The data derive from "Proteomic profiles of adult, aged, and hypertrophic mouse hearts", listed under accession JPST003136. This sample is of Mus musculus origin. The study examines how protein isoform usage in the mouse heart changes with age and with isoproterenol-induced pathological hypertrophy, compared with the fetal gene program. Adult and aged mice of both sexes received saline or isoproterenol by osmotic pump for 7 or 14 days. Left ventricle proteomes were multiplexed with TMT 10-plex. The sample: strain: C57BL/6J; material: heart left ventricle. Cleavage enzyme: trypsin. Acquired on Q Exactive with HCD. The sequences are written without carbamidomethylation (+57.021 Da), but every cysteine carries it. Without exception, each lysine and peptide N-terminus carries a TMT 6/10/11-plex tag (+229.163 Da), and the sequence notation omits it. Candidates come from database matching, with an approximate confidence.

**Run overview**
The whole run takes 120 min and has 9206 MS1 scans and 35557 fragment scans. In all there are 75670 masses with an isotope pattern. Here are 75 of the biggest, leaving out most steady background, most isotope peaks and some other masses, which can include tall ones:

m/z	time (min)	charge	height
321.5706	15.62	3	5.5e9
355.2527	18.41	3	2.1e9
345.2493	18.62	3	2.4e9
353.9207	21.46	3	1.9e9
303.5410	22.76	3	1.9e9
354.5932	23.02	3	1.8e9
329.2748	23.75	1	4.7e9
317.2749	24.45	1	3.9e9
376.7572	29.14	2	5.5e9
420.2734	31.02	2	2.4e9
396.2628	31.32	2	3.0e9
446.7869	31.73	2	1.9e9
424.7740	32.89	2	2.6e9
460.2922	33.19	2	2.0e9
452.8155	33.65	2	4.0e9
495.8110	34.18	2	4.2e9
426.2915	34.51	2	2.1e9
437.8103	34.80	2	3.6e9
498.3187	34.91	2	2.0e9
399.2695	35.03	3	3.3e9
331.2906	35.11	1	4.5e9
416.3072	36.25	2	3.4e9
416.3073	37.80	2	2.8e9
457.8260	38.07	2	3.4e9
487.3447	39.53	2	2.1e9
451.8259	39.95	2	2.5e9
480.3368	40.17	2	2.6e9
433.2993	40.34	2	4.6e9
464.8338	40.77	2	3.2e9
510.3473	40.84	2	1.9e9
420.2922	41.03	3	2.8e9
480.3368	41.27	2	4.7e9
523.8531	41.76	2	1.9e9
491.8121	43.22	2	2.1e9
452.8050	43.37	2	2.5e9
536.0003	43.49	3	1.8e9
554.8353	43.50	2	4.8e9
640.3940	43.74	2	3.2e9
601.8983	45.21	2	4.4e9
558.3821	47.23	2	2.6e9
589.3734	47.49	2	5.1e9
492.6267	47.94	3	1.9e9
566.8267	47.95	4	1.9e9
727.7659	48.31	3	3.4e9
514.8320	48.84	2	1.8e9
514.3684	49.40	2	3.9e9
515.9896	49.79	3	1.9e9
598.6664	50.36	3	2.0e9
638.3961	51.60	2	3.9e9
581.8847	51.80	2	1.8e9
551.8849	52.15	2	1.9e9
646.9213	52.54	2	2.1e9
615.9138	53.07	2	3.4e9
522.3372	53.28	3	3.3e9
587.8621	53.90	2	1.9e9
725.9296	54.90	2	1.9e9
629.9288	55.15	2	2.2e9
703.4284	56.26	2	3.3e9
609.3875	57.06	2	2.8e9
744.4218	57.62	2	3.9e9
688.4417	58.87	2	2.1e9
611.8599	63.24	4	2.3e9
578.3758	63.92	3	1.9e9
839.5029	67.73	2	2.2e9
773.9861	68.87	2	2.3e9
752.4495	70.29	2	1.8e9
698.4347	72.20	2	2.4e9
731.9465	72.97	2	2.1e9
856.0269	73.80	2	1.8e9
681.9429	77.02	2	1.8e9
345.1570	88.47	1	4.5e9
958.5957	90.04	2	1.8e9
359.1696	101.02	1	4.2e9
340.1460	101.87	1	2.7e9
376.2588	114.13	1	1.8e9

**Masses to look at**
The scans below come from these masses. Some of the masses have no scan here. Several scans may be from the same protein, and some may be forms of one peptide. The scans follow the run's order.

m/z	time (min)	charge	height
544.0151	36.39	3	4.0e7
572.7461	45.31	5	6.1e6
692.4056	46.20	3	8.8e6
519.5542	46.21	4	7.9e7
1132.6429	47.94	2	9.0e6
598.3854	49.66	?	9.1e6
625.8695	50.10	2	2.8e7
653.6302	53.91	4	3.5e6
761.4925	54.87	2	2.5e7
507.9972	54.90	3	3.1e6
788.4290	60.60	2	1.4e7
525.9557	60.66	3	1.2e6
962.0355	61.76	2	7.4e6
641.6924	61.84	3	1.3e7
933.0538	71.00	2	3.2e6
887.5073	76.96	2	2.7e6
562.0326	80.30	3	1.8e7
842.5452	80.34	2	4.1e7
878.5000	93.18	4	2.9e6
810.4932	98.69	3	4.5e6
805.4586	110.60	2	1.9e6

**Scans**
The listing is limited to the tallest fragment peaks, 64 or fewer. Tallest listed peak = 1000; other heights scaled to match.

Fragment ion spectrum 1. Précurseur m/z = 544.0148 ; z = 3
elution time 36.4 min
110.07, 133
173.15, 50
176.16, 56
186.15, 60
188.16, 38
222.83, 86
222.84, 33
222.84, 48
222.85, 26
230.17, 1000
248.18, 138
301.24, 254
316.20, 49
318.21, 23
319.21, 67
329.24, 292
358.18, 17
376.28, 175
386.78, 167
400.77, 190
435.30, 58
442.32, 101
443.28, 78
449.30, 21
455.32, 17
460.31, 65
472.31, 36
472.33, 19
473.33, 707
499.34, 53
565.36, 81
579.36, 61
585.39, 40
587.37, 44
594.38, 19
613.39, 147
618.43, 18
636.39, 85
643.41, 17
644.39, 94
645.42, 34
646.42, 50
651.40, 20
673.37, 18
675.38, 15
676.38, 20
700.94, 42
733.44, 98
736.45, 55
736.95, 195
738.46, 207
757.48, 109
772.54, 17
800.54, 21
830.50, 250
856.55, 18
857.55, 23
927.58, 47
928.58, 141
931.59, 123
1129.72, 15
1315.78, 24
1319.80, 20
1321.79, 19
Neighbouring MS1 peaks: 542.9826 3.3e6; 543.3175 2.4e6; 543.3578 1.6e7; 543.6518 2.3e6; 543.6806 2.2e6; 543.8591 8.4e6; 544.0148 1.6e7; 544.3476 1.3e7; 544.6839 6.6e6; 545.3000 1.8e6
Candidates:
  VNKPPYPK 99%
Source protein: Plastin-2 (Lcp1, Q61233) (or a close relative)
Assigned peaks:
110.07, 133 = none
173.15, 50 = none
176.16, 56 = none
186.15, 60 = none
188.16, 38 = none
222.83, 86 = none
222.84, 33 = none
222.84, 48 = none
222.85, 26 = none
230.17, 1000 = cleaved tag
248.18, 138 = none
301.24, 254 = a1
316.20, 49 = none
318.21, 23 = none
319.21, 67 = none
329.24, 292 = b1
358.18, 17 = internal PPY
376.28, 175 = y1
386.78, 167 = none
400.77, 190 = b3 2+
435.30, 58 = none
442.32, 101 = none
443.28, 78 = b2
449.30, 21 = b4 2+
455.32, 17 = y2-H2O
460.31, 65 = none
472.31, 36 = none
472.33, 19 = none
473.33, 707 = y2
499.34, 53 = none
565.36, 81 = none
579.36, 61 = b6 2+
585.39, 40 = none
587.37, 44 = none
594.38, 19 = y6 2+
613.39, 147 = none
618.43, 18 = none
636.39, 85 = y3
643.41, 17 = none
644.39, 94 = none
645.42, 34 = none
646.42, 50 = none
651.40, 20 = y7 2+
673.37, 18 = none
675.38, 15 = none
676.38, 20 = none
700.94, 42 = none
733.44, 98 = y4
736.45, 55 = none
736.95, 195 = none
738.46, 207 = none
757.48, 109 = none
772.54, 17 = a3
800.54, 21 = b3
830.50, 250 = y5
856.55, 18 = none
857.55, 23 = none
927.58, 47 = none
928.58, 141 = none
931.59, 123 = none
1129.72, 15 = none
1315.78, 24 = none
1319.80, 20 = none
1321.79, 19 = none

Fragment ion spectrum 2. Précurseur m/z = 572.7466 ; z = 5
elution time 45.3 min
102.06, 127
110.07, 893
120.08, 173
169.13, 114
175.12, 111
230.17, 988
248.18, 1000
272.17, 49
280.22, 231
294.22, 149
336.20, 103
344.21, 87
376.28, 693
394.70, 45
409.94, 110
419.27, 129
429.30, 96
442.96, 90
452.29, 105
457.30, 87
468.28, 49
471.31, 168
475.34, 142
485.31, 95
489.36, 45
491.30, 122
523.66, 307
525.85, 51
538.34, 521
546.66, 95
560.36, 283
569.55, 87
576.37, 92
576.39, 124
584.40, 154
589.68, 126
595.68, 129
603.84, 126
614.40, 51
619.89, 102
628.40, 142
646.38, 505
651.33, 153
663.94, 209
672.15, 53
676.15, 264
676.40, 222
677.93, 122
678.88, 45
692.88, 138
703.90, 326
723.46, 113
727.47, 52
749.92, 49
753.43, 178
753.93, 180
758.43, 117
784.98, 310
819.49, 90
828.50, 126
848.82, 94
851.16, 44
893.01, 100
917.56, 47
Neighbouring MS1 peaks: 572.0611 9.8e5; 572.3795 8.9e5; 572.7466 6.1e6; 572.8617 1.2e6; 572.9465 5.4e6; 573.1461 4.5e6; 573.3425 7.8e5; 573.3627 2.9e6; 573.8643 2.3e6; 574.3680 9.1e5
Candidates:
  KPLRNTSVVDSEPVRFTVK 99%
Source protein: Nexilin (Nexn, Q7TPW1)
Assigned peaks:
102.06, 127 = Imm-E
110.07, 893 = none
120.08, 173 = Imm-F
169.13, 114 = none
175.12, 111 = none
230.17, 988 = cleaved tag
248.18, 1000 = none
272.17, 49 = none
280.22, 231 = none
294.22, 149 = b1 2+
336.20, 103 = none
344.21, 87 = none
376.28, 693 = y1
394.70, 45 = none
409.94, 110 = none
419.27, 129 = b7 3+
429.30, 96 = none
442.96, 90 = none
452.29, 105 = b8 3+
457.30, 87 = none
468.28, 49 = none
471.31, 168 = none
475.34, 142 = y2
485.31, 95 = b9 3+
489.36, 45 = none
491.30, 122 = none
523.66, 307 = b10 3+
525.85, 51 = b5-NH3 2+
538.34, 521 = y7 2+
546.66, 95 = none
560.36, 283 = none
569.55, 87 = none
576.37, 92 = b6-NH3 2+
576.39, 124 = y3
584.40, 154 = none
589.68, 126 = none
595.68, 129 = b12 3+
603.84, 126 = none
614.40, 51 = none
619.89, 102 = b7-NH3 2+
628.40, 142 = b7 2+
646.38, 505 = y9 2+
651.33, 153 = none
663.94, 209 = none
672.15, 53 = none
676.15, 264 = none
676.40, 222 = none
677.93, 122 = b8 2+
678.88, 45 = none
692.88, 138 = none
703.90, 326 = y10 2+
723.46, 113 = y4
727.47, 52 = b9 2+
749.92, 49 = none
753.43, 178 = y11 2+
753.93, 180 = y11 2+ M+1
758.43, 117 = y18 3+
784.98, 310 = b10 2+
819.49, 90 = b11-H2O 2+
828.50, 126 = b11 2+
848.82, 94 = none
851.16, 44 = none
893.01, 100 = b12 2+
917.56, 47 = none

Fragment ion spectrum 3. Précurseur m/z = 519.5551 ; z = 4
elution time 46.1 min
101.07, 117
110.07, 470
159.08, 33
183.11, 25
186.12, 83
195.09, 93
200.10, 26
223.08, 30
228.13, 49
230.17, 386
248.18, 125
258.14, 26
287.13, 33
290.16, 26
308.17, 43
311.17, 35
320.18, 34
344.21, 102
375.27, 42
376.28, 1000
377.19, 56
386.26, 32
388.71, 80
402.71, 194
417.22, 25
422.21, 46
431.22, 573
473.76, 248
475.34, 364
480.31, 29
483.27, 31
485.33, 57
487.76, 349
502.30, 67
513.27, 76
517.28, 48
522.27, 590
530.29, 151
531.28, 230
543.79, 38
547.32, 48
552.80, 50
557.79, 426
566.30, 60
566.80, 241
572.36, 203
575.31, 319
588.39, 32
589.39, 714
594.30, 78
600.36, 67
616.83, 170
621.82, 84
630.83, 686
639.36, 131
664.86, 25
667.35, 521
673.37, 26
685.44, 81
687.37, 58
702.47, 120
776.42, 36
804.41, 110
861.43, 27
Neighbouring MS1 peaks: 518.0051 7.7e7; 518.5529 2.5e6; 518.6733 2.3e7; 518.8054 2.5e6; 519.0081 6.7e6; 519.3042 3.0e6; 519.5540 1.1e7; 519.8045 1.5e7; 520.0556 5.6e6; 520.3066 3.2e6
Candidates:
  NWHHGLSAQILNVK 99%
Source protein: Isoform 5 of LIM domain-binding protein 3 (Ldb3, Q9JKS4-5)
Assigned peaks:
101.07, 117 = Imm-Q
110.07, 470 = Imm-H
159.08, 33 = internal SA
183.11, 25 = none
186.12, 83 = none
195.09, 93 = internal HG
200.10, 26 = internal AQ
223.08, 30 = none
228.13, 49 = internal LN
230.17, 386 = cleaved tag
248.18, 125 = none
258.14, 26 = internal GLS
287.13, 33 = internal SAQ
290.16, 26 = none
308.17, 43 = internal HGL
311.17, 35 = none
320.18, 34 = none
344.21, 102 = b1
375.27, 42 = none
376.28, 1000 = y1
377.19, 56 = none
386.26, 32 = none
388.71, 80 = none
402.71, 194 = b4 2+
417.22, 25 = none
422.21, 46 = b5-H2O 2+
431.22, 573 = b5 2+
473.76, 248 = none
475.34, 364 = y2
480.31, 29 = none
483.27, 31 = none
485.33, 57 = none
487.76, 349 = b6 2+
502.30, 67 = a2
513.27, 76 = b2-NH3
517.28, 48 = none
522.27, 590 = b7-H2O 2+
530.29, 151 = b2
531.28, 230 = b7 2+
543.79, 38 = none
547.32, 48 = none
552.80, 50 = none
557.79, 426 = b8-H2O 2+
566.30, 60 = none
566.80, 241 = b8 2+
572.36, 203 = y3-NH3
575.31, 319 = none
588.39, 32 = none
589.39, 714 = y3
594.30, 78 = none
600.36, 67 = none
616.83, 170 = none
621.82, 84 = b9-H2O 2+
630.83, 686 = b9 2+
639.36, 131 = a3
664.86, 25 = none
667.35, 521 = b3
673.37, 26 = none
685.44, 81 = y4-NH3
687.37, 58 = b10 2+
702.47, 120 = y4
776.42, 36 = a4
804.41, 110 = b4
861.43, 27 = b5

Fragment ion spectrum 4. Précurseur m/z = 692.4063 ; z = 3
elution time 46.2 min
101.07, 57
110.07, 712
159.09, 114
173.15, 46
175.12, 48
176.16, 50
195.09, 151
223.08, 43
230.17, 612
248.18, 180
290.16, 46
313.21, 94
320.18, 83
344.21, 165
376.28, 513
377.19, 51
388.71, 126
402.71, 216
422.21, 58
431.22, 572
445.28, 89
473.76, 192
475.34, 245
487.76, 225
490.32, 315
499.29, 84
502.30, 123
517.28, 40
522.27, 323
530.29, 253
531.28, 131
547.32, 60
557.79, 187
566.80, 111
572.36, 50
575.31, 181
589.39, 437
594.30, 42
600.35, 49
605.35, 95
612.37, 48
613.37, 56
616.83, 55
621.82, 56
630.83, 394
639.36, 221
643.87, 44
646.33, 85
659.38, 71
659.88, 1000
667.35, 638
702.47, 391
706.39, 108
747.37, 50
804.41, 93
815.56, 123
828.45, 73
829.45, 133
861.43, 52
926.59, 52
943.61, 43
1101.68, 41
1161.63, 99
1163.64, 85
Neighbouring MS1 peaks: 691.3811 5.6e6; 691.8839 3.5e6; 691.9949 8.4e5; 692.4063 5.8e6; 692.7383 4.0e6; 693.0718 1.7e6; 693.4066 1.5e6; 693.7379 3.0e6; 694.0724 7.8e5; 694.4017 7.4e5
Same neutral mass as scan 3, in a different charge state and at about the same time. Recurring here: scan 3's b6 2+, b7 2+, b8 2+, b9 2+, y1, y2, y3 and y4.
Candidates:
  NWHHGLSAQILNVK 90%
Source protein: Isoform 5 of LIM domain-binding protein 3 (Ldb3, Q9JKS4-5)
Assigned peaks:
101.07, 57 = Imm-Q
110.07, 712 = Imm-H
159.09, 114 = Imm-W
173.15, 46 = none
175.12, 48 = none
176.16, 50 = none
195.09, 151 = internal HG
223.08, 43 = none
230.17, 612 = cleaved tag
248.18, 180 = none
290.16, 46 = none
313.21, 94 = none
320.18, 83 = none
344.21, 165 = b1
376.28, 513 = y1
377.19, 51 = none
388.71, 126 = none
402.71, 216 = b4 2+
422.21, 58 = b5-H2O 2+
431.22, 572 = b5 2+
445.28, 89 = none
473.76, 192 = none
475.34, 245 = y2
487.76, 225 = b6 2+
490.32, 315 = none
499.29, 84 = none
502.30, 123 = a2
517.28, 40 = none
522.27, 323 = b7-H2O 2+
530.29, 253 = b2
531.28, 131 = b7 2+
547.32, 60 = none
557.79, 187 = b8-H2O 2+
566.80, 111 = b8 2+
572.36, 50 = y3-NH3
575.31, 181 = none
589.39, 437 = y3
594.30, 42 = none
600.35, 49 = none
605.35, 95 = none
612.37, 48 = none
613.37, 56 = none
616.83, 55 = none
621.82, 56 = b9-H2O 2+
630.83, 394 = b9 2+
639.36, 221 = a3
643.87, 44 = none
646.33, 85 = none
659.38, 71 = none
659.88, 1000 = none
667.35, 638 = b3
702.47, 391 = y4
706.39, 108 = none
747.37, 50 = none
804.41, 93 = b4
815.56, 123 = y5
828.45, 73 = none
829.45, 133 = none
861.43, 52 = b5
926.59, 52 = y6-NH3
943.61, 43 = y6
1101.68, 41 = y8
1161.63, 99 = none
1163.64, 85 = none

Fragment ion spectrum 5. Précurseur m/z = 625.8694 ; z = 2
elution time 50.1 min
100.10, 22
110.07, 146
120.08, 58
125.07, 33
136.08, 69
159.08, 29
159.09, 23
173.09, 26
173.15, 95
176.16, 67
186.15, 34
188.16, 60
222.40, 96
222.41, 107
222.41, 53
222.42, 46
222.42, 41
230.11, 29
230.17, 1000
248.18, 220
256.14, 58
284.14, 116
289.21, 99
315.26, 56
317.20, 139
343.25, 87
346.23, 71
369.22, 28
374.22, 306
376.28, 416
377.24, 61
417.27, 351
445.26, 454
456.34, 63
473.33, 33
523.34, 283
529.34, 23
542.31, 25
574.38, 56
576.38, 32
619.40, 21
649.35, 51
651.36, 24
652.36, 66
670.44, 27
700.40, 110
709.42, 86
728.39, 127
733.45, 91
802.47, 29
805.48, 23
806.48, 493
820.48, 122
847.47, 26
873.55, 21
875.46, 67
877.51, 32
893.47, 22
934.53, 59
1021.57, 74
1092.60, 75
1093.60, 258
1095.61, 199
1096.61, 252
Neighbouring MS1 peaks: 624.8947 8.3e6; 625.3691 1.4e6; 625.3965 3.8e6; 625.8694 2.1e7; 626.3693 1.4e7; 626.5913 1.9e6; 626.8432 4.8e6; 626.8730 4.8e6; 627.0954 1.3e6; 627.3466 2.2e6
Candidates:
  SGAPWFK 99%
Source protein: Nexilin (Nexn, Q7TPW1)
Assigned peaks:
100.10, 22 = none
110.07, 146 = none
120.08, 58 = Imm-F
125.07, 33 = none
136.08, 69 = none
159.08, 29 = none
159.09, 23 = Imm-W
173.09, 26 = none
173.15, 95 = none
176.16, 67 = none
186.15, 34 = none
188.16, 60 = none
222.40, 96 = none
222.41, 107 = none
222.41, 53 = none
222.42, 46 = none
222.42, 41 = none
230.11, 29 = none
230.17, 1000 = cleaved tag
248.18, 220 = none
256.14, 58 = internal PW-CO
284.14, 116 = internal PW
289.21, 99 = a1
315.26, 56 = none
317.20, 139 = b1
343.25, 87 = none
346.23, 71 = a2
369.22, 28 = none
374.22, 306 = b2
376.28, 416 = y1
377.24, 61 = none
417.27, 351 = a3
445.26, 454 = b3
456.34, 63 = none
473.33, 33 = none
523.34, 283 = y2
529.34, 23 = none
542.31, 25 = b4
574.38, 56 = none
576.38, 32 = none
619.40, 21 = none
649.35, 51 = none
651.36, 24 = none
652.36, 66 = none
670.44, 27 = none
700.40, 110 = a5
709.42, 86 = y3
728.39, 127 = b5
733.45, 91 = none
802.47, 29 = none
805.48, 23 = none
806.48, 493 = y4
820.48, 122 = none
847.47, 26 = a6
873.55, 21 = none
875.46, 67 = b6
877.51, 32 = y5
893.47, 22 = none
934.53, 59 = y6
1021.57, 74 = none
1092.60, 75 = none
1093.60, 258 = none
1095.61, 199 = none
1096.61, 252 = none

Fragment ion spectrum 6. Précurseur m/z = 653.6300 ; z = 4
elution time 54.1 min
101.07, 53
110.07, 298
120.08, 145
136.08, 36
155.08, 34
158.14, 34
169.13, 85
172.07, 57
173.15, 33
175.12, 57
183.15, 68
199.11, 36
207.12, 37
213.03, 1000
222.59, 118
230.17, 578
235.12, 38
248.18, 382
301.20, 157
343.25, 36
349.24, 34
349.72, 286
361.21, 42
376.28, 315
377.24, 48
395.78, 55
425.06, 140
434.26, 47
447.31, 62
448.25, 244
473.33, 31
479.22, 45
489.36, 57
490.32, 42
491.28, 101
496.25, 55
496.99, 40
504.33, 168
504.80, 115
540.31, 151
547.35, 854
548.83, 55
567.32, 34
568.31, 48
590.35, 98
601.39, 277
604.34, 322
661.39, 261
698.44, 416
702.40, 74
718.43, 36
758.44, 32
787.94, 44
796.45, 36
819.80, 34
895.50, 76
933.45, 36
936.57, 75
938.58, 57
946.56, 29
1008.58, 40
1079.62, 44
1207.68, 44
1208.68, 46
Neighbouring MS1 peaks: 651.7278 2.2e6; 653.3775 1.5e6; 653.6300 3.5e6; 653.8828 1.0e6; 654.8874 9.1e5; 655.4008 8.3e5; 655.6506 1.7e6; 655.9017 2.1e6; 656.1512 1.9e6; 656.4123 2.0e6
Candidates:
  NFVAPHLAQPVGNQ(deam)PLPPGAK 55%
  NFVAPHLAQPVGN(deam)QPLPPGAK 20%
  NFVAPHLAQPVGNQPLPPGAK at M+1 15%
The 1 Da shift has two readings: isotope or deamidation.
Source protein: FAST kinase domain-containing protein 4 (Tbrg4, Q91YM4)
Assigned peaks (top candidate):
101.07, 53 = Imm-Q
110.07, 298 = Imm-H
120.08, 145 = Imm-F
136.08, 36 = none
155.08, 34 = internal PG
158.14, 34 = none
169.13, 85 = none
172.07, 57 = internal GN
173.15, 33 = none
175.12, 57 = none
183.15, 68 = none
199.11, 36 = none
207.12, 37 = internal PH-CO
213.03, 1000 = none
222.59, 118 = none
230.17, 578 = cleaved tag
235.12, 38 = internal PH
248.18, 382 = none
301.20, 157 = y4 2+
343.25, 36 = none
349.24, 34 = none
349.72, 286 = y5 2+
361.21, 42 = none
376.28, 315 = y1
377.24, 48 = none
395.78, 55 = none
425.06, 140 = none
434.26, 47 = none
447.31, 62 = y2
448.25, 244 = b6 2+
473.33, 31 = none
479.22, 45 = none
489.36, 57 = none
490.32, 42 = none
491.28, 101 = b2
496.25, 55 = none
496.99, 40 = none
504.33, 168 = y3
504.80, 115 = b7 2+
540.31, 151 = b8 2+
547.35, 854 = none
548.83, 55 = none
567.32, 34 = none
568.31, 48 = none
590.35, 98 = b3
601.39, 277 = y4
604.34, 322 = b9 2+
661.39, 261 = b4
698.44, 416 = y5
702.40, 74 = b11 2+
718.43, 36 = none
758.44, 32 = b5
787.94, 44 = b13 2+
796.45, 36 = none
819.80, 34 = none
895.50, 76 = b6
933.45, 36 = none
936.57, 75 = none
938.58, 57 = none
946.56, 29 = none
1008.58, 40 = b7
1079.62, 44 = b8
1207.68, 44 = b9
1208.68, 46 = y10

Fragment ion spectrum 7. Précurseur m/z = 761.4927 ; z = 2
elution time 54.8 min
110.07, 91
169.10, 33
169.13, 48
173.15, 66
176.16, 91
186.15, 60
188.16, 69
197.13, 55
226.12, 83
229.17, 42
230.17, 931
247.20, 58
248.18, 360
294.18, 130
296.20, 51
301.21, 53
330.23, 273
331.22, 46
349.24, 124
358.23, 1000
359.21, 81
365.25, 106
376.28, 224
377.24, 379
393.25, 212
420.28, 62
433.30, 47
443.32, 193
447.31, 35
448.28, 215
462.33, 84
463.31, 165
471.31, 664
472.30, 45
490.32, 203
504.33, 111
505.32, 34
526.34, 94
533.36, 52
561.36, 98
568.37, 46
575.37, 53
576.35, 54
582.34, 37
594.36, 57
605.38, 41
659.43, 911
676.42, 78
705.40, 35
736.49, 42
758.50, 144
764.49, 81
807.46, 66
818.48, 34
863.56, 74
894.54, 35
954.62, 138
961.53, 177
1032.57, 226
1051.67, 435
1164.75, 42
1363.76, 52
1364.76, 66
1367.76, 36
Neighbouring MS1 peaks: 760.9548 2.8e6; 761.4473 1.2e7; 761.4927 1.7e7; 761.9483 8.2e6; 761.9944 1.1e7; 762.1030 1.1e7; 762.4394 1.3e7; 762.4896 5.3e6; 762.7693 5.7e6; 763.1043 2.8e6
Candidates:
  QLPPVVPVSK 99%
Source protein: Telethonin (Tcap, O70548)
Assigned peaks:
110.07, 91 = none
169.10, 33 = none
169.13, 48 = internal PV-CO
173.15, 66 = none
176.16, 91 = none
186.15, 60 = none
188.16, 69 = none
197.13, 55 = internal PV
226.12, 83 = none
229.17, 42 = none
230.17, 931 = cleaved tag
247.20, 58 = none
248.18, 360 = none
294.18, 130 = internal PPV
296.20, 51 = internal PVV
301.21, 53 = none
330.23, 273 = a1
331.22, 46 = none
349.24, 124 = none
358.23, 1000 = b1
359.21, 81 = none
365.25, 106 = none
376.28, 224 = y1
377.24, 379 = none
393.25, 212 = internal PPVV
420.28, 62 = y6-H2O 2+
433.30, 47 = none
443.32, 193 = a2
447.31, 35 = none
448.28, 215 = none
462.33, 84 = none
463.31, 165 = y2
471.31, 664 = b2
472.30, 45 = none
490.32, 203 = none
504.33, 111 = none
505.32, 34 = none
526.34, 94 = y8 2+
533.36, 52 = none
561.36, 98 = none
568.37, 46 = b3
575.37, 53 = none
576.35, 54 = none
582.34, 37 = none
594.36, 57 = none
605.38, 41 = none
659.43, 911 = y4
676.42, 78 = none
705.40, 35 = none
736.49, 42 = a5
758.50, 144 = y5
764.49, 81 = b5
807.46, 66 = none
818.48, 34 = none
863.56, 74 = b6
894.54, 35 = none
954.62, 138 = y7
961.53, 177 = none
1032.57, 226 = none
1051.67, 435 = y8
1164.75, 42 = y9
1363.76, 52 = none
1364.76, 66 = none
1367.76, 36 = none

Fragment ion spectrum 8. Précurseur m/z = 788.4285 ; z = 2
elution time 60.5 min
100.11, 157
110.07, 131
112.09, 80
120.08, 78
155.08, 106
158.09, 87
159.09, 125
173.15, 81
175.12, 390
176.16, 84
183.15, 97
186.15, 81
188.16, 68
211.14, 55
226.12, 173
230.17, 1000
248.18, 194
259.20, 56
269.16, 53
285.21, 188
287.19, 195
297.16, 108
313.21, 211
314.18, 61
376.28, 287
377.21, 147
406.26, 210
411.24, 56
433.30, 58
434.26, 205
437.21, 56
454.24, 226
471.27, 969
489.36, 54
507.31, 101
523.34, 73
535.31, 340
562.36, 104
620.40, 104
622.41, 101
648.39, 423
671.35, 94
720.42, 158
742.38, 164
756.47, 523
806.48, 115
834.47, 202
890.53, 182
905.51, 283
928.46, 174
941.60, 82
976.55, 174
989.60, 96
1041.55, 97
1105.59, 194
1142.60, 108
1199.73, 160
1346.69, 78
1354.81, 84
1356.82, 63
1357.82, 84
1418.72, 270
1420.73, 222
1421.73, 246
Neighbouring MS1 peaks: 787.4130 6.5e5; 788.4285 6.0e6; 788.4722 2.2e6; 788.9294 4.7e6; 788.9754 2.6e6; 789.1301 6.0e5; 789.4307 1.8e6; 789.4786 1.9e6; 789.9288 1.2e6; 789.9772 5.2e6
Candidates:
  GFTLWAAEPGAAR 99%
Source protein: Alpha-1-syntrophin (Snta1, Q61234)
Assigned peaks:
100.11, 157 = none
110.07, 131 = none
112.09, 80 = Imm-R-NH3
120.08, 78 = Imm-F
155.08, 106 = internal PG
158.09, 87 = y1-NH3
159.09, 125 = Imm-W
173.15, 81 = none
175.12, 390 = y1
176.16, 84 = none
183.15, 97 = none
186.15, 81 = none
188.16, 68 = none
211.14, 55 = none
226.12, 173 = internal PGA
230.17, 1000 = cleaved tag
248.18, 194 = none
259.20, 56 = a1
269.16, 53 = none
285.21, 188 = none
287.19, 195 = b1
297.16, 108 = internal PGAA
313.21, 211 = none
314.18, 61 = none
376.28, 287 = none
377.21, 147 = none
406.26, 210 = a2
411.24, 56 = none
433.30, 58 = none
434.26, 205 = b2
437.21, 56 = none
454.24, 226 = y5-NH3
471.27, 969 = y5
489.36, 54 = none
507.31, 101 = a3
523.34, 73 = none
535.31, 340 = b3
562.36, 104 = none
620.40, 104 = a4
622.41, 101 = none
648.39, 423 = b4
671.35, 94 = y7
720.42, 158 = none
742.38, 164 = y8
756.47, 523 = none
806.48, 115 = a5
834.47, 202 = b5
890.53, 182 = none
905.51, 283 = b6
928.46, 174 = y9
941.60, 82 = none
976.55, 174 = b7
989.60, 96 = none
1041.55, 97 = y10
1105.59, 194 = b8
1142.60, 108 = y11
1199.73, 160 = none
1346.69, 78 = none
1354.81, 84 = none
1356.82, 63 = none
1357.82, 84 = none
1418.72, 270 = none
1420.73, 222 = none
1421.73, 246 = none

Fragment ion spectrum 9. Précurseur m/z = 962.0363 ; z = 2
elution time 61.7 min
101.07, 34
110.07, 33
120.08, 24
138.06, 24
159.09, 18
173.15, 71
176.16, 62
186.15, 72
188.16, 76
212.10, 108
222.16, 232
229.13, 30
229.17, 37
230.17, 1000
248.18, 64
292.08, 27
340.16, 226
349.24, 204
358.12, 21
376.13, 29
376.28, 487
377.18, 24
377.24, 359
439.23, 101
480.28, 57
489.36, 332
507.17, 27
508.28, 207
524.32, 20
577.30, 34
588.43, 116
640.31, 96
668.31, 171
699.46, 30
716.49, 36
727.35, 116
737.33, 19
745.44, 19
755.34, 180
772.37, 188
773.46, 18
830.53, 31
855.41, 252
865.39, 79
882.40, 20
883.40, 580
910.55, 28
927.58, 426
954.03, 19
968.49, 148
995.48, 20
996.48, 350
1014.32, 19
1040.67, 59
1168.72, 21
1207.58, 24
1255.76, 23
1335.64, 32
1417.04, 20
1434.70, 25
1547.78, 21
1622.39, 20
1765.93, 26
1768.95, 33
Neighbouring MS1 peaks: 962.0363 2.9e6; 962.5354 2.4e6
Candidates:
  FMCSQLPNQVLK 99%
Source protein: EH domain-containing protein 4 (Ehd4, Q9EQP2)
Assigned peaks:
101.07, 34 = Imm-Q
110.07, 33 = none
120.08, 24 = Imm-F
138.06, 24 = none
159.09, 18 = none
173.15, 71 = none
176.16, 62 = none
186.15, 72 = none
188.16, 76 = none
212.10, 108 = internal PN
222.16, 232 = none
229.13, 30 = none
229.17, 37 = none
230.17, 1000 = cleaved tag
248.18, 64 = none
292.08, 27 = internal MC
340.16, 226 = internal PNQ
349.24, 204 = a1
358.12, 21 = internal CSQ-H2O
376.13, 29 = internal CSQ
376.28, 487 = y1
377.18, 24 = none
377.24, 359 = b1
439.23, 101 = internal PNQV
480.28, 57 = a2
489.36, 332 = y2
507.17, 27 = internal MCSQ
508.28, 207 = b2
524.32, 20 = none
577.30, 34 = none
588.43, 116 = y3
640.31, 96 = a3
668.31, 171 = b3
699.46, 30 = y4-NH3
716.49, 36 = y4
727.35, 116 = a4
737.33, 19 = b4-H2O
745.44, 19 = none
755.34, 180 = b4
772.37, 188 = none
773.46, 18 = none
830.53, 31 = y5
855.41, 252 = a5
865.39, 79 = b5-H2O
882.40, 20 = none
883.40, 580 = b5
910.55, 28 = y6-NH3
927.58, 426 = y6
954.03, 19 = none
968.49, 148 = a6
995.48, 20 = none
996.48, 350 = b6
1014.32, 19 = none
1040.67, 59 = y7
1168.72, 21 = y8
1207.58, 24 = b8
1255.76, 23 = y9
1335.64, 32 = b9
1417.04, 20 = none
1434.70, 25 = b10
1547.78, 21 = b11
1622.39, 20 = none
1765.93, 26 = none
1768.95, 33 = none

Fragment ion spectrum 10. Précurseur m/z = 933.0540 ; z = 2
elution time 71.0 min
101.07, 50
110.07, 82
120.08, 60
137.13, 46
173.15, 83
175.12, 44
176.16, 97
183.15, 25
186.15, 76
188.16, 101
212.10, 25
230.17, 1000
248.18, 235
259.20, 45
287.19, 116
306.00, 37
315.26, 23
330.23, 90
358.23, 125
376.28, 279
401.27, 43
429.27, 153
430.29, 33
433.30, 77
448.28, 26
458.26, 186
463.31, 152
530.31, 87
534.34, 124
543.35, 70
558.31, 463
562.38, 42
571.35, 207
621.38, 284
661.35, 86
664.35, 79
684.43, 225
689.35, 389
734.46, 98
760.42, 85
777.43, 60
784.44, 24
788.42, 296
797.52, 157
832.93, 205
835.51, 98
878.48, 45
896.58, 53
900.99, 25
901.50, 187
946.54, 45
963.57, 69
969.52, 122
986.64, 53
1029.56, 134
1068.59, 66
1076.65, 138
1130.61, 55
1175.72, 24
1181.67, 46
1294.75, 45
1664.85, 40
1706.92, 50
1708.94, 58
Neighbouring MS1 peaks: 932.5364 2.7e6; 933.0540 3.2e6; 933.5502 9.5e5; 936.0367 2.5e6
Candidates:
  PMILLVGQYSTGK 99%
Source protein: EH domain-containing protein 4 (Ehd4, Q9EQP2)
Assigned peaks:
101.07, 50 = Imm-Q
110.07, 82 = none
120.08, 60 = none
137.13, 46 = none
173.15, 83 = none
175.12, 44 = none
176.16, 97 = none
183.15, 25 = none
186.15, 76 = none
188.16, 101 = none
212.10, 25 = none
230.17, 1000 = cleaved tag
248.18, 235 = none
259.20, 45 = none
287.19, 116 = none
306.00, 37 = none
315.26, 23 = none
330.23, 90 = none
358.23, 125 = none
376.28, 279 = y1
401.27, 43 = none
429.27, 153 = none
430.29, 33 = none
433.30, 77 = y2
448.28, 26 = none
458.26, 186 = b2
463.31, 152 = none
530.31, 87 = none
534.34, 124 = y3
543.35, 70 = a3
558.31, 463 = none
562.38, 42 = none
571.35, 207 = b3
621.38, 284 = y4
661.35, 86 = none
664.35, 79 = none
684.43, 225 = b4
689.35, 389 = none
734.46, 98 = none
760.42, 85 = none
777.43, 60 = none
784.44, 24 = y5
788.42, 296 = none
797.52, 157 = b5
832.93, 205 = none
835.51, 98 = none
878.48, 45 = none
896.58, 53 = b6
900.99, 25 = none
901.50, 187 = none
946.54, 45 = none
963.57, 69 = none
969.52, 122 = y7
986.64, 53 = none
1029.56, 134 = none
1068.59, 66 = y8
1076.65, 138 = none
1130.61, 55 = none
1175.72, 24 = none
1181.67, 46 = y9
1294.75, 45 = y10
1664.85, 40 = none
1706.92, 50 = none
1708.94, 58 = none

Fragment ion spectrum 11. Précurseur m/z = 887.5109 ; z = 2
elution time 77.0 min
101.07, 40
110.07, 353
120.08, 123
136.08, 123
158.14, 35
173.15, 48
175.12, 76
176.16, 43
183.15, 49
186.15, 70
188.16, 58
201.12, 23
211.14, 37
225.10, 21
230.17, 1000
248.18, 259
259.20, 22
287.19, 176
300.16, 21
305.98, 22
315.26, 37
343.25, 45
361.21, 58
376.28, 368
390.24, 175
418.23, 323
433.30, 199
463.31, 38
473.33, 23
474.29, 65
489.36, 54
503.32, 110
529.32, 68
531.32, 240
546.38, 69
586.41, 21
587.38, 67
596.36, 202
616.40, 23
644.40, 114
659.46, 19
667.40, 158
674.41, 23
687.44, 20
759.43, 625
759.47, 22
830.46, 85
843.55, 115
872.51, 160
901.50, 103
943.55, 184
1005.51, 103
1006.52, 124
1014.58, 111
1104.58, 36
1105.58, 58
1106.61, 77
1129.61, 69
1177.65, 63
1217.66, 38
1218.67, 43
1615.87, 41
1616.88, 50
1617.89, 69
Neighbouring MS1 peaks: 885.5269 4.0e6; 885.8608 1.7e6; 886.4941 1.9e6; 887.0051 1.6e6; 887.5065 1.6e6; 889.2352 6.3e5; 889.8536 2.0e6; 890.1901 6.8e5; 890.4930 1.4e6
Candidates:
  GMLLDLAYAYGK at M+1 99%
Source protein: FAST kinase domain-containing protein 4 (Tbrg4, Q91YM4)
Assigned peaks:
101.07, 40 = none
110.07, 353 = none
120.08, 123 = none
136.08, 123 = Imm-Y
158.14, 35 = none
173.15, 48 = none
175.12, 76 = none
176.16, 43 = none
183.15, 49 = none
186.15, 70 = none
188.16, 58 = none
201.12, 23 = none
211.14, 37 = none
225.10, 21 = none
230.17, 1000 = cleaved tag
248.18, 259 = none
259.20, 22 = a1
287.19, 176 = b1
300.16, 21 = internal DLA
305.98, 22 = none
315.26, 37 = none
343.25, 45 = none
361.21, 58 = none
376.28, 368 = y1
390.24, 175 = a2
418.23, 323 = b2
433.30, 199 = y2
463.31, 38 = none
473.33, 23 = none
474.29, 65 = none
489.36, 54 = none
503.32, 110 = a3
529.32, 68 = none
531.32, 240 = b3
546.38, 69 = none
586.41, 21 = none
587.38, 67 = none
596.36, 202 = y3
616.40, 23 = a4
644.40, 114 = b4
659.46, 19 = none
667.40, 158 = y4
674.41, 23 = none
687.44, 20 = none
759.43, 625 = b5
759.47, 22 = none
830.46, 85 = y5
843.55, 115 = none
872.51, 160 = b6
901.50, 103 = y6
943.55, 184 = b7
1005.51, 103 = none
1006.52, 124 = none
1014.58, 111 = y7
1104.58, 36 = none
1105.58, 58 = none
1106.61, 77 = b8
1129.61, 69 = y8
1177.65, 63 = b9
1217.66, 38 = none
1218.67, 43 = none
1615.87, 41 = none
1616.88, 50 = none
1617.89, 69 = none

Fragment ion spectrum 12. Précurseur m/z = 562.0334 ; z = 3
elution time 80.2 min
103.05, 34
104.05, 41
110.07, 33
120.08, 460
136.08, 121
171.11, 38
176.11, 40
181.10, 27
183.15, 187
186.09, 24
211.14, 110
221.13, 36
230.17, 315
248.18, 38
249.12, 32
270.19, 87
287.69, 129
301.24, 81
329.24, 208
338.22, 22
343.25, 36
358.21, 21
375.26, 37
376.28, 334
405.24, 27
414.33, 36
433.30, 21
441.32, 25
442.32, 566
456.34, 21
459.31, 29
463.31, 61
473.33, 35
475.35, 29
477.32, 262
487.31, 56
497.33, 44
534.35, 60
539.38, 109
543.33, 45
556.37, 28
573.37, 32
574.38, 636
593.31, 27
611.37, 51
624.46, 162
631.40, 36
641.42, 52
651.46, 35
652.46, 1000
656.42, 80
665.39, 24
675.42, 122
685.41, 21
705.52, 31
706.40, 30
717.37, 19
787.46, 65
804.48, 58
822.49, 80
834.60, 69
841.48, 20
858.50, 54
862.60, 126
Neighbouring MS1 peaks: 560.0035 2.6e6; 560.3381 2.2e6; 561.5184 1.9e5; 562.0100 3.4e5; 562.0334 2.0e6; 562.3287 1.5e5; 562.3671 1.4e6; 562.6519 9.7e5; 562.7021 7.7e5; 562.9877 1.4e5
Candidates:
  VLPLPIFTPTK 99%
Source protein: Telethonin (Tcap, O70548)
Assigned peaks:
103.05, 34 = none
104.05, 41 = none
110.07, 33 = none
120.08, 460 = Imm-F
136.08, 121 = none
171.11, 38 = none
176.11, 40 = none
181.10, 27 = none
183.15, 187 = internal LP-CO
186.09, 24 = none
211.14, 110 = internal LP
221.13, 36 = internal FT-CO
230.17, 315 = cleaved tag
248.18, 38 = none
249.12, 32 = internal FT
270.19, 87 = none
287.69, 129 = y3 2+
301.24, 81 = a1
329.24, 208 = b1
338.22, 22 = y4 2+
343.25, 36 = none
358.21, 21 = internal PIF
375.26, 37 = none
376.28, 334 = y1
405.24, 27 = none
414.33, 36 = a2
433.30, 21 = none
441.32, 25 = none
442.32, 566 = b2
456.34, 21 = none
459.31, 29 = y2-H2O
463.31, 61 = none
473.33, 35 = none
475.35, 29 = none
477.32, 262 = y2
487.31, 56 = none
497.33, 44 = none
534.35, 60 = none
539.38, 109 = b3
543.33, 45 = none
556.37, 28 = y3-H2O
573.37, 32 = none
574.38, 636 = y3
593.31, 27 = none
611.37, 51 = none
624.46, 162 = a4
631.40, 36 = none
641.42, 52 = none
651.46, 35 = none
652.46, 1000 = b4
656.42, 80 = none
665.39, 24 = none
675.42, 122 = y4
685.41, 21 = none
705.52, 31 = none
706.40, 30 = none
717.37, 19 = none
787.46, 65 = none
804.48, 58 = y5-H2O
822.49, 80 = y5
834.60, 69 = a6
841.48, 20 = none
858.50, 54 = none
862.60, 126 = b6

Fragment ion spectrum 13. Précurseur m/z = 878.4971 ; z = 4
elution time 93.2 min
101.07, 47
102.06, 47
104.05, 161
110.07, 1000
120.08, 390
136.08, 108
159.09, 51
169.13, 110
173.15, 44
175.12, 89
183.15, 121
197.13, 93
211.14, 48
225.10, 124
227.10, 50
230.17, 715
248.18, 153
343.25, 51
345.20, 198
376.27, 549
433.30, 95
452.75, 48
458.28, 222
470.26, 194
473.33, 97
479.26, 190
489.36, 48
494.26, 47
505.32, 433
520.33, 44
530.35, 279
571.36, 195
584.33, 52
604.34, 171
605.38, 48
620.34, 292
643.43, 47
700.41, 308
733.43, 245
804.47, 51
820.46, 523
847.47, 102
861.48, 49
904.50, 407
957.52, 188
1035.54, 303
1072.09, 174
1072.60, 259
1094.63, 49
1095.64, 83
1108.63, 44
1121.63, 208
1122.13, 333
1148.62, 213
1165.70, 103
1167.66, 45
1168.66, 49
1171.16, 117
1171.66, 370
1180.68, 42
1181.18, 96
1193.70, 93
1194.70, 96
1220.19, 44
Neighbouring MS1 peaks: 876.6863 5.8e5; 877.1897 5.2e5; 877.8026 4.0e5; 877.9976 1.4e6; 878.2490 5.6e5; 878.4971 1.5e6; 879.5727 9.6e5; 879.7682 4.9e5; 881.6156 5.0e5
Candidates:
  DLIEFGMIPEFVGRLPVVVPLHSLDEK at M+3 99%
Source protein: ATP-dependent clpX-like chaperone, mitochondrial (Clpx, Q9JHS4)
Assigned peaks:
101.07, 47 = none
102.06, 47 = Imm-E
104.05, 161 = Imm-M
110.07, 1000 = Imm-H
120.08, 390 = Imm-F
136.08, 108 = none
159.09, 51 = none
169.13, 110 = internal PV-CO
173.15, 44 = none
175.12, 89 = none
183.15, 121 = internal IP-CO
197.13, 93 = internal PV
211.14, 48 = internal IP
225.10, 124 = internal HS
227.10, 50 = internal PE
230.17, 715 = cleaved tag
248.18, 153 = none
343.25, 51 = none
345.20, 198 = b1
376.27, 549 = y1
433.30, 95 = none
452.75, 48 = none
458.28, 222 = b2
470.26, 194 = y6-H2O 2+
473.33, 97 = none
479.26, 190 = y6 2+
489.36, 48 = none
494.26, 47 = none
505.32, 433 = y2
520.33, 44 = none
530.35, 279 = none
571.36, 195 = b3
584.33, 52 = y8 2+
604.34, 171 = none
605.38, 48 = none
620.34, 292 = y3
643.43, 47 = none
700.41, 308 = b4
733.43, 245 = y4
804.47, 51 = none
820.46, 523 = y5
847.47, 102 = b5
861.48, 49 = none
904.50, 407 = b6
957.52, 188 = y6
1035.54, 303 = b7
1072.09, 174 = b17 2+
1072.60, 259 = b17 2+ M+1
1094.63, 49 = none
1095.64, 83 = none
1108.63, 44 = none
1121.63, 208 = b18 2+
1122.13, 333 = b18 2+ M+1
1148.62, 213 = b8
1165.70, 103 = none
1167.66, 45 = y8
1168.66, 49 = y8 M+1
1171.16, 117 = b19 2+
1171.66, 370 = y19-H2O 2+
1180.68, 42 = y19 2+
1181.18, 96 = y19 2+ M+1
1193.70, 93 = none
1194.70, 96 = none
1220.19, 44 = none

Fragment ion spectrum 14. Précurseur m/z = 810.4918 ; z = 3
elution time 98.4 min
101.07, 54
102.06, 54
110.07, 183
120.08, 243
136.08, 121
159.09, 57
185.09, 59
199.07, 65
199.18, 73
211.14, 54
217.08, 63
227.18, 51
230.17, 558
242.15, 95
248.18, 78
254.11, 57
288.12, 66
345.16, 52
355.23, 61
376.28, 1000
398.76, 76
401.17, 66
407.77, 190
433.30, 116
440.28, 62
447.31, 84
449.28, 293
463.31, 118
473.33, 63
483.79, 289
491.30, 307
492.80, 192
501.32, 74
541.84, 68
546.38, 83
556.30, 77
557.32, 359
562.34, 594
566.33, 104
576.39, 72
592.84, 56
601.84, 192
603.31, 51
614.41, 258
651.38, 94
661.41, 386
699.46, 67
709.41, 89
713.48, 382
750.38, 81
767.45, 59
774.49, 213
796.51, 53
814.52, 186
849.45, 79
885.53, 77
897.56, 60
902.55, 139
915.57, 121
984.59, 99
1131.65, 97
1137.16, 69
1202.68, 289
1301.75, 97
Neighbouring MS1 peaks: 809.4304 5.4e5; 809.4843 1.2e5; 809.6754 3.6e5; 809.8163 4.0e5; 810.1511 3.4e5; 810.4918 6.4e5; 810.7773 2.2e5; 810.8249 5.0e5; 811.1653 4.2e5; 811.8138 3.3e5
Candidates:
  TGIIVTTSEAVLLQLVADK 99%
Source protein: Isochorismatase domain-containing protein 1 (Isoc1, Q91V64)
Assigned peaks:
101.07, 54 = Imm-Q
102.06, 54 = Imm-E
110.07, 183 = none
120.08, 243 = none
136.08, 121 = none
159.09, 57 = none
185.09, 59 = none
199.07, 65 = internal SE-H2O
199.18, 73 = internal II-CO
211.14, 54 = none
217.08, 63 = internal SE
227.18, 51 = internal II
230.17, 558 = cleaved tag
242.15, 95 = internal LQ
248.18, 78 = none
254.11, 57 = none
288.12, 66 = internal SEA
345.16, 52 = none
355.23, 61 = internal LLQ
376.28, 1000 = y1
398.76, 76 = none
401.17, 66 = none
407.77, 190 = none
433.30, 116 = none
440.28, 62 = none
447.31, 84 = none
449.28, 293 = none
463.31, 118 = none
473.33, 63 = a3
483.79, 289 = none
491.30, 307 = y2
492.80, 192 = none
501.32, 74 = b3
541.84, 68 = none
546.38, 83 = none
556.30, 77 = none
557.32, 359 = none
562.34, 594 = y3
566.33, 104 = none
576.39, 72 = none
592.84, 56 = none
601.84, 192 = none
603.31, 51 = none
614.41, 258 = b4
651.38, 94 = none
661.41, 386 = y4
699.46, 67 = none
709.41, 89 = none
713.48, 382 = b5
750.38, 81 = none
767.45, 59 = none
774.49, 213 = y5
796.51, 53 = b6-H2O
814.52, 186 = b6
849.45, 79 = none
885.53, 77 = y6-NH3
897.56, 60 = b7-H2O
902.55, 139 = y6
915.57, 121 = b7
984.59, 99 = b8-H2O
1131.65, 97 = b9
1137.16, 69 = none
1202.68, 289 = b10
1301.75, 97 = b11

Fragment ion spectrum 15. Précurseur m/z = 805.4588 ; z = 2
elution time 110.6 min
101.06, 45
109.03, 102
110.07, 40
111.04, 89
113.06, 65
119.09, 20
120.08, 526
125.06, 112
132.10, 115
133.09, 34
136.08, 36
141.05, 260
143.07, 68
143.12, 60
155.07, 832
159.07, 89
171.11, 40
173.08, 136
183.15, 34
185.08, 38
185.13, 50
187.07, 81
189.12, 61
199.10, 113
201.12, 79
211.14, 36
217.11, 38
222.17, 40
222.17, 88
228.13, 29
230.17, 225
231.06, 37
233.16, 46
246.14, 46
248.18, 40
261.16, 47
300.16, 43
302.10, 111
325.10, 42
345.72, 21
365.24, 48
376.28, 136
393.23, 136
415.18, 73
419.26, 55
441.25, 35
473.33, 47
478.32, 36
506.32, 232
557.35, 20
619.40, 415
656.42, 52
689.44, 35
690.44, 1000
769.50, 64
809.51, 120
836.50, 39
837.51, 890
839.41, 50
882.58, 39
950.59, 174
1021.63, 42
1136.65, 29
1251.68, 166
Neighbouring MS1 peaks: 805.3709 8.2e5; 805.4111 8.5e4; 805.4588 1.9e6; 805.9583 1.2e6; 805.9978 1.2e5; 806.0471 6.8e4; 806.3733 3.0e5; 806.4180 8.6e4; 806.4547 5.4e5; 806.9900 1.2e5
Candidates:
  YLLAFLADDLGGL 99%
Source protein: Caspase recruitment domain-containing protein 19 (Card19, Q9D1I2)
Assigned peaks:
101.06, 45 = none
109.03, 102 = none
110.07, 40 = none
111.04, 89 = none
113.06, 65 = none
119.09, 20 = none
120.08, 526 = Imm-F
125.06, 112 = none
132.10, 115 = y1
133.09, 34 = none
136.08, 36 = Imm-Y
141.05, 260 = none
143.07, 68 = none
143.12, 60 = none
155.07, 832 = none
159.07, 89 = none
171.11, 40 = y2-H2O
173.08, 136 = none
183.15, 34 = none
185.08, 38 = none
185.13, 50 = internal LA
187.07, 81 = internal AD
189.12, 61 = y2
199.10, 113 = none
201.12, 79 = none
211.14, 36 = none
217.11, 38 = none
222.17, 40 = none
222.17, 88 = none
228.13, 29 = y3-H2O
230.17, 225 = cleaved tag
231.06, 37 = internal DD
233.16, 46 = internal FL-CO
246.14, 46 = y3
248.18, 40 = none
261.16, 47 = internal FL
300.16, 43 = internal LAD
302.10, 111 = internal ADD
325.10, 42 = none
345.72, 21 = none
365.24, 48 = a1
376.28, 136 = none
393.23, 136 = b1
415.18, 73 = internal LADD
419.26, 55 = none
441.25, 35 = none
473.33, 47 = none
478.32, 36 = a2
506.32, 232 = b2
557.35, 20 = none
619.40, 415 = b3
656.42, 52 = none
689.44, 35 = none
690.44, 1000 = b4
769.50, 64 = none
809.51, 120 = a5
836.50, 39 = none
837.51, 890 = b5
839.41, 50 = none
882.58, 39 = none
950.59, 174 = b6
1021.63, 42 = b7
1136.65, 29 = b8
1251.68, 166 = b9

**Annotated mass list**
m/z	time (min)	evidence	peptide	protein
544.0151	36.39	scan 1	VNKPPYPK	Lcp1 (or a close relative)
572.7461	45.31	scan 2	KPLRNTSVVDSEPVRFTVK	Nexn
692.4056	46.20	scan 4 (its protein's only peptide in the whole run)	NWHHGLSAQILNVK	Ldb3 (rests on one peptide)
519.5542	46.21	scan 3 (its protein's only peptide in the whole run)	NWHHGLSAQILNVK	Ldb3 (rests on one peptide)
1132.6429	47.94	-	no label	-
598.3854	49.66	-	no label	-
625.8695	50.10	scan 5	SGAPWFK	Nexn
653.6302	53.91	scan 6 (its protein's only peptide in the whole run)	NFVAPHLAQPVGNQ(deam)PLPPGAK (uncertain)	Tbrg4 (rests on one peptide)
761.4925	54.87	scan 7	QLPPVVPVSK	Tcap
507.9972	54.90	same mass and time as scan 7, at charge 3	QLPPVVPVSK	Tcap
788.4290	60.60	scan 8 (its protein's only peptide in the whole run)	GFTLWAAEPGAAR	Snta1 (rests on one peptide)
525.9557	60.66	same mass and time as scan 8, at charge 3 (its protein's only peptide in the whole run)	GFTLWAAEPGAAR	Snta1 (rests on one peptide)
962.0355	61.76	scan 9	FMCSQLPNQVLK	Ehd4
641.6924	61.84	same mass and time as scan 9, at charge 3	FMCSQLPNQVLK	Ehd4
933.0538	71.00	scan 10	PMILLVGQYSTGK	Ehd4
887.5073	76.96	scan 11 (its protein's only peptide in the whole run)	GMLLDLAYAYGK at M+1	Tbrg4 (rests on one peptide)
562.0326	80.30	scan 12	VLPLPIFTPTK	Tcap
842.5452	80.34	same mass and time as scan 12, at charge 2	VLPLPIFTPTK	Tcap
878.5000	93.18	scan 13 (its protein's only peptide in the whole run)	DLIEFGMIPEFVGRLPVVVPLHSLDEK at M+3	Clpx (rests on one peptide)
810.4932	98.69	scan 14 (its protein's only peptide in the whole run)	TGIIVTTSEAVLLQLVADK	Isoc1 (rests on one peptide)
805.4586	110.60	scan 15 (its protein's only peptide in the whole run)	YLLAFLADDLGGL	Card19 (rests on one peptide)

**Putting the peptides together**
- Scans 2 and 5: 2 peptides of Nexilin (Nexn, Q7TPW1). These scans cover residues 510-535 of its 607 residues.
- Scans 6 and 11: 2 peptides of FAST kinase domain-containing protein 4 (Tbrg4, Q91YM4). These scans cover residues 291-302 and 538-558 of its 630 residues.
- Scans 7 and 12: 2 peptides of Telethonin (Tcap, O70548). These scans cover residues 88-98 and 139-148 of its 167 residues.
- Scans 9 and 10: 2 peptides of EH domain-containing protein 4 (Ehd4, Q9EQP2). These scans cover residues 62-74 and 139-150 of its 541 residues.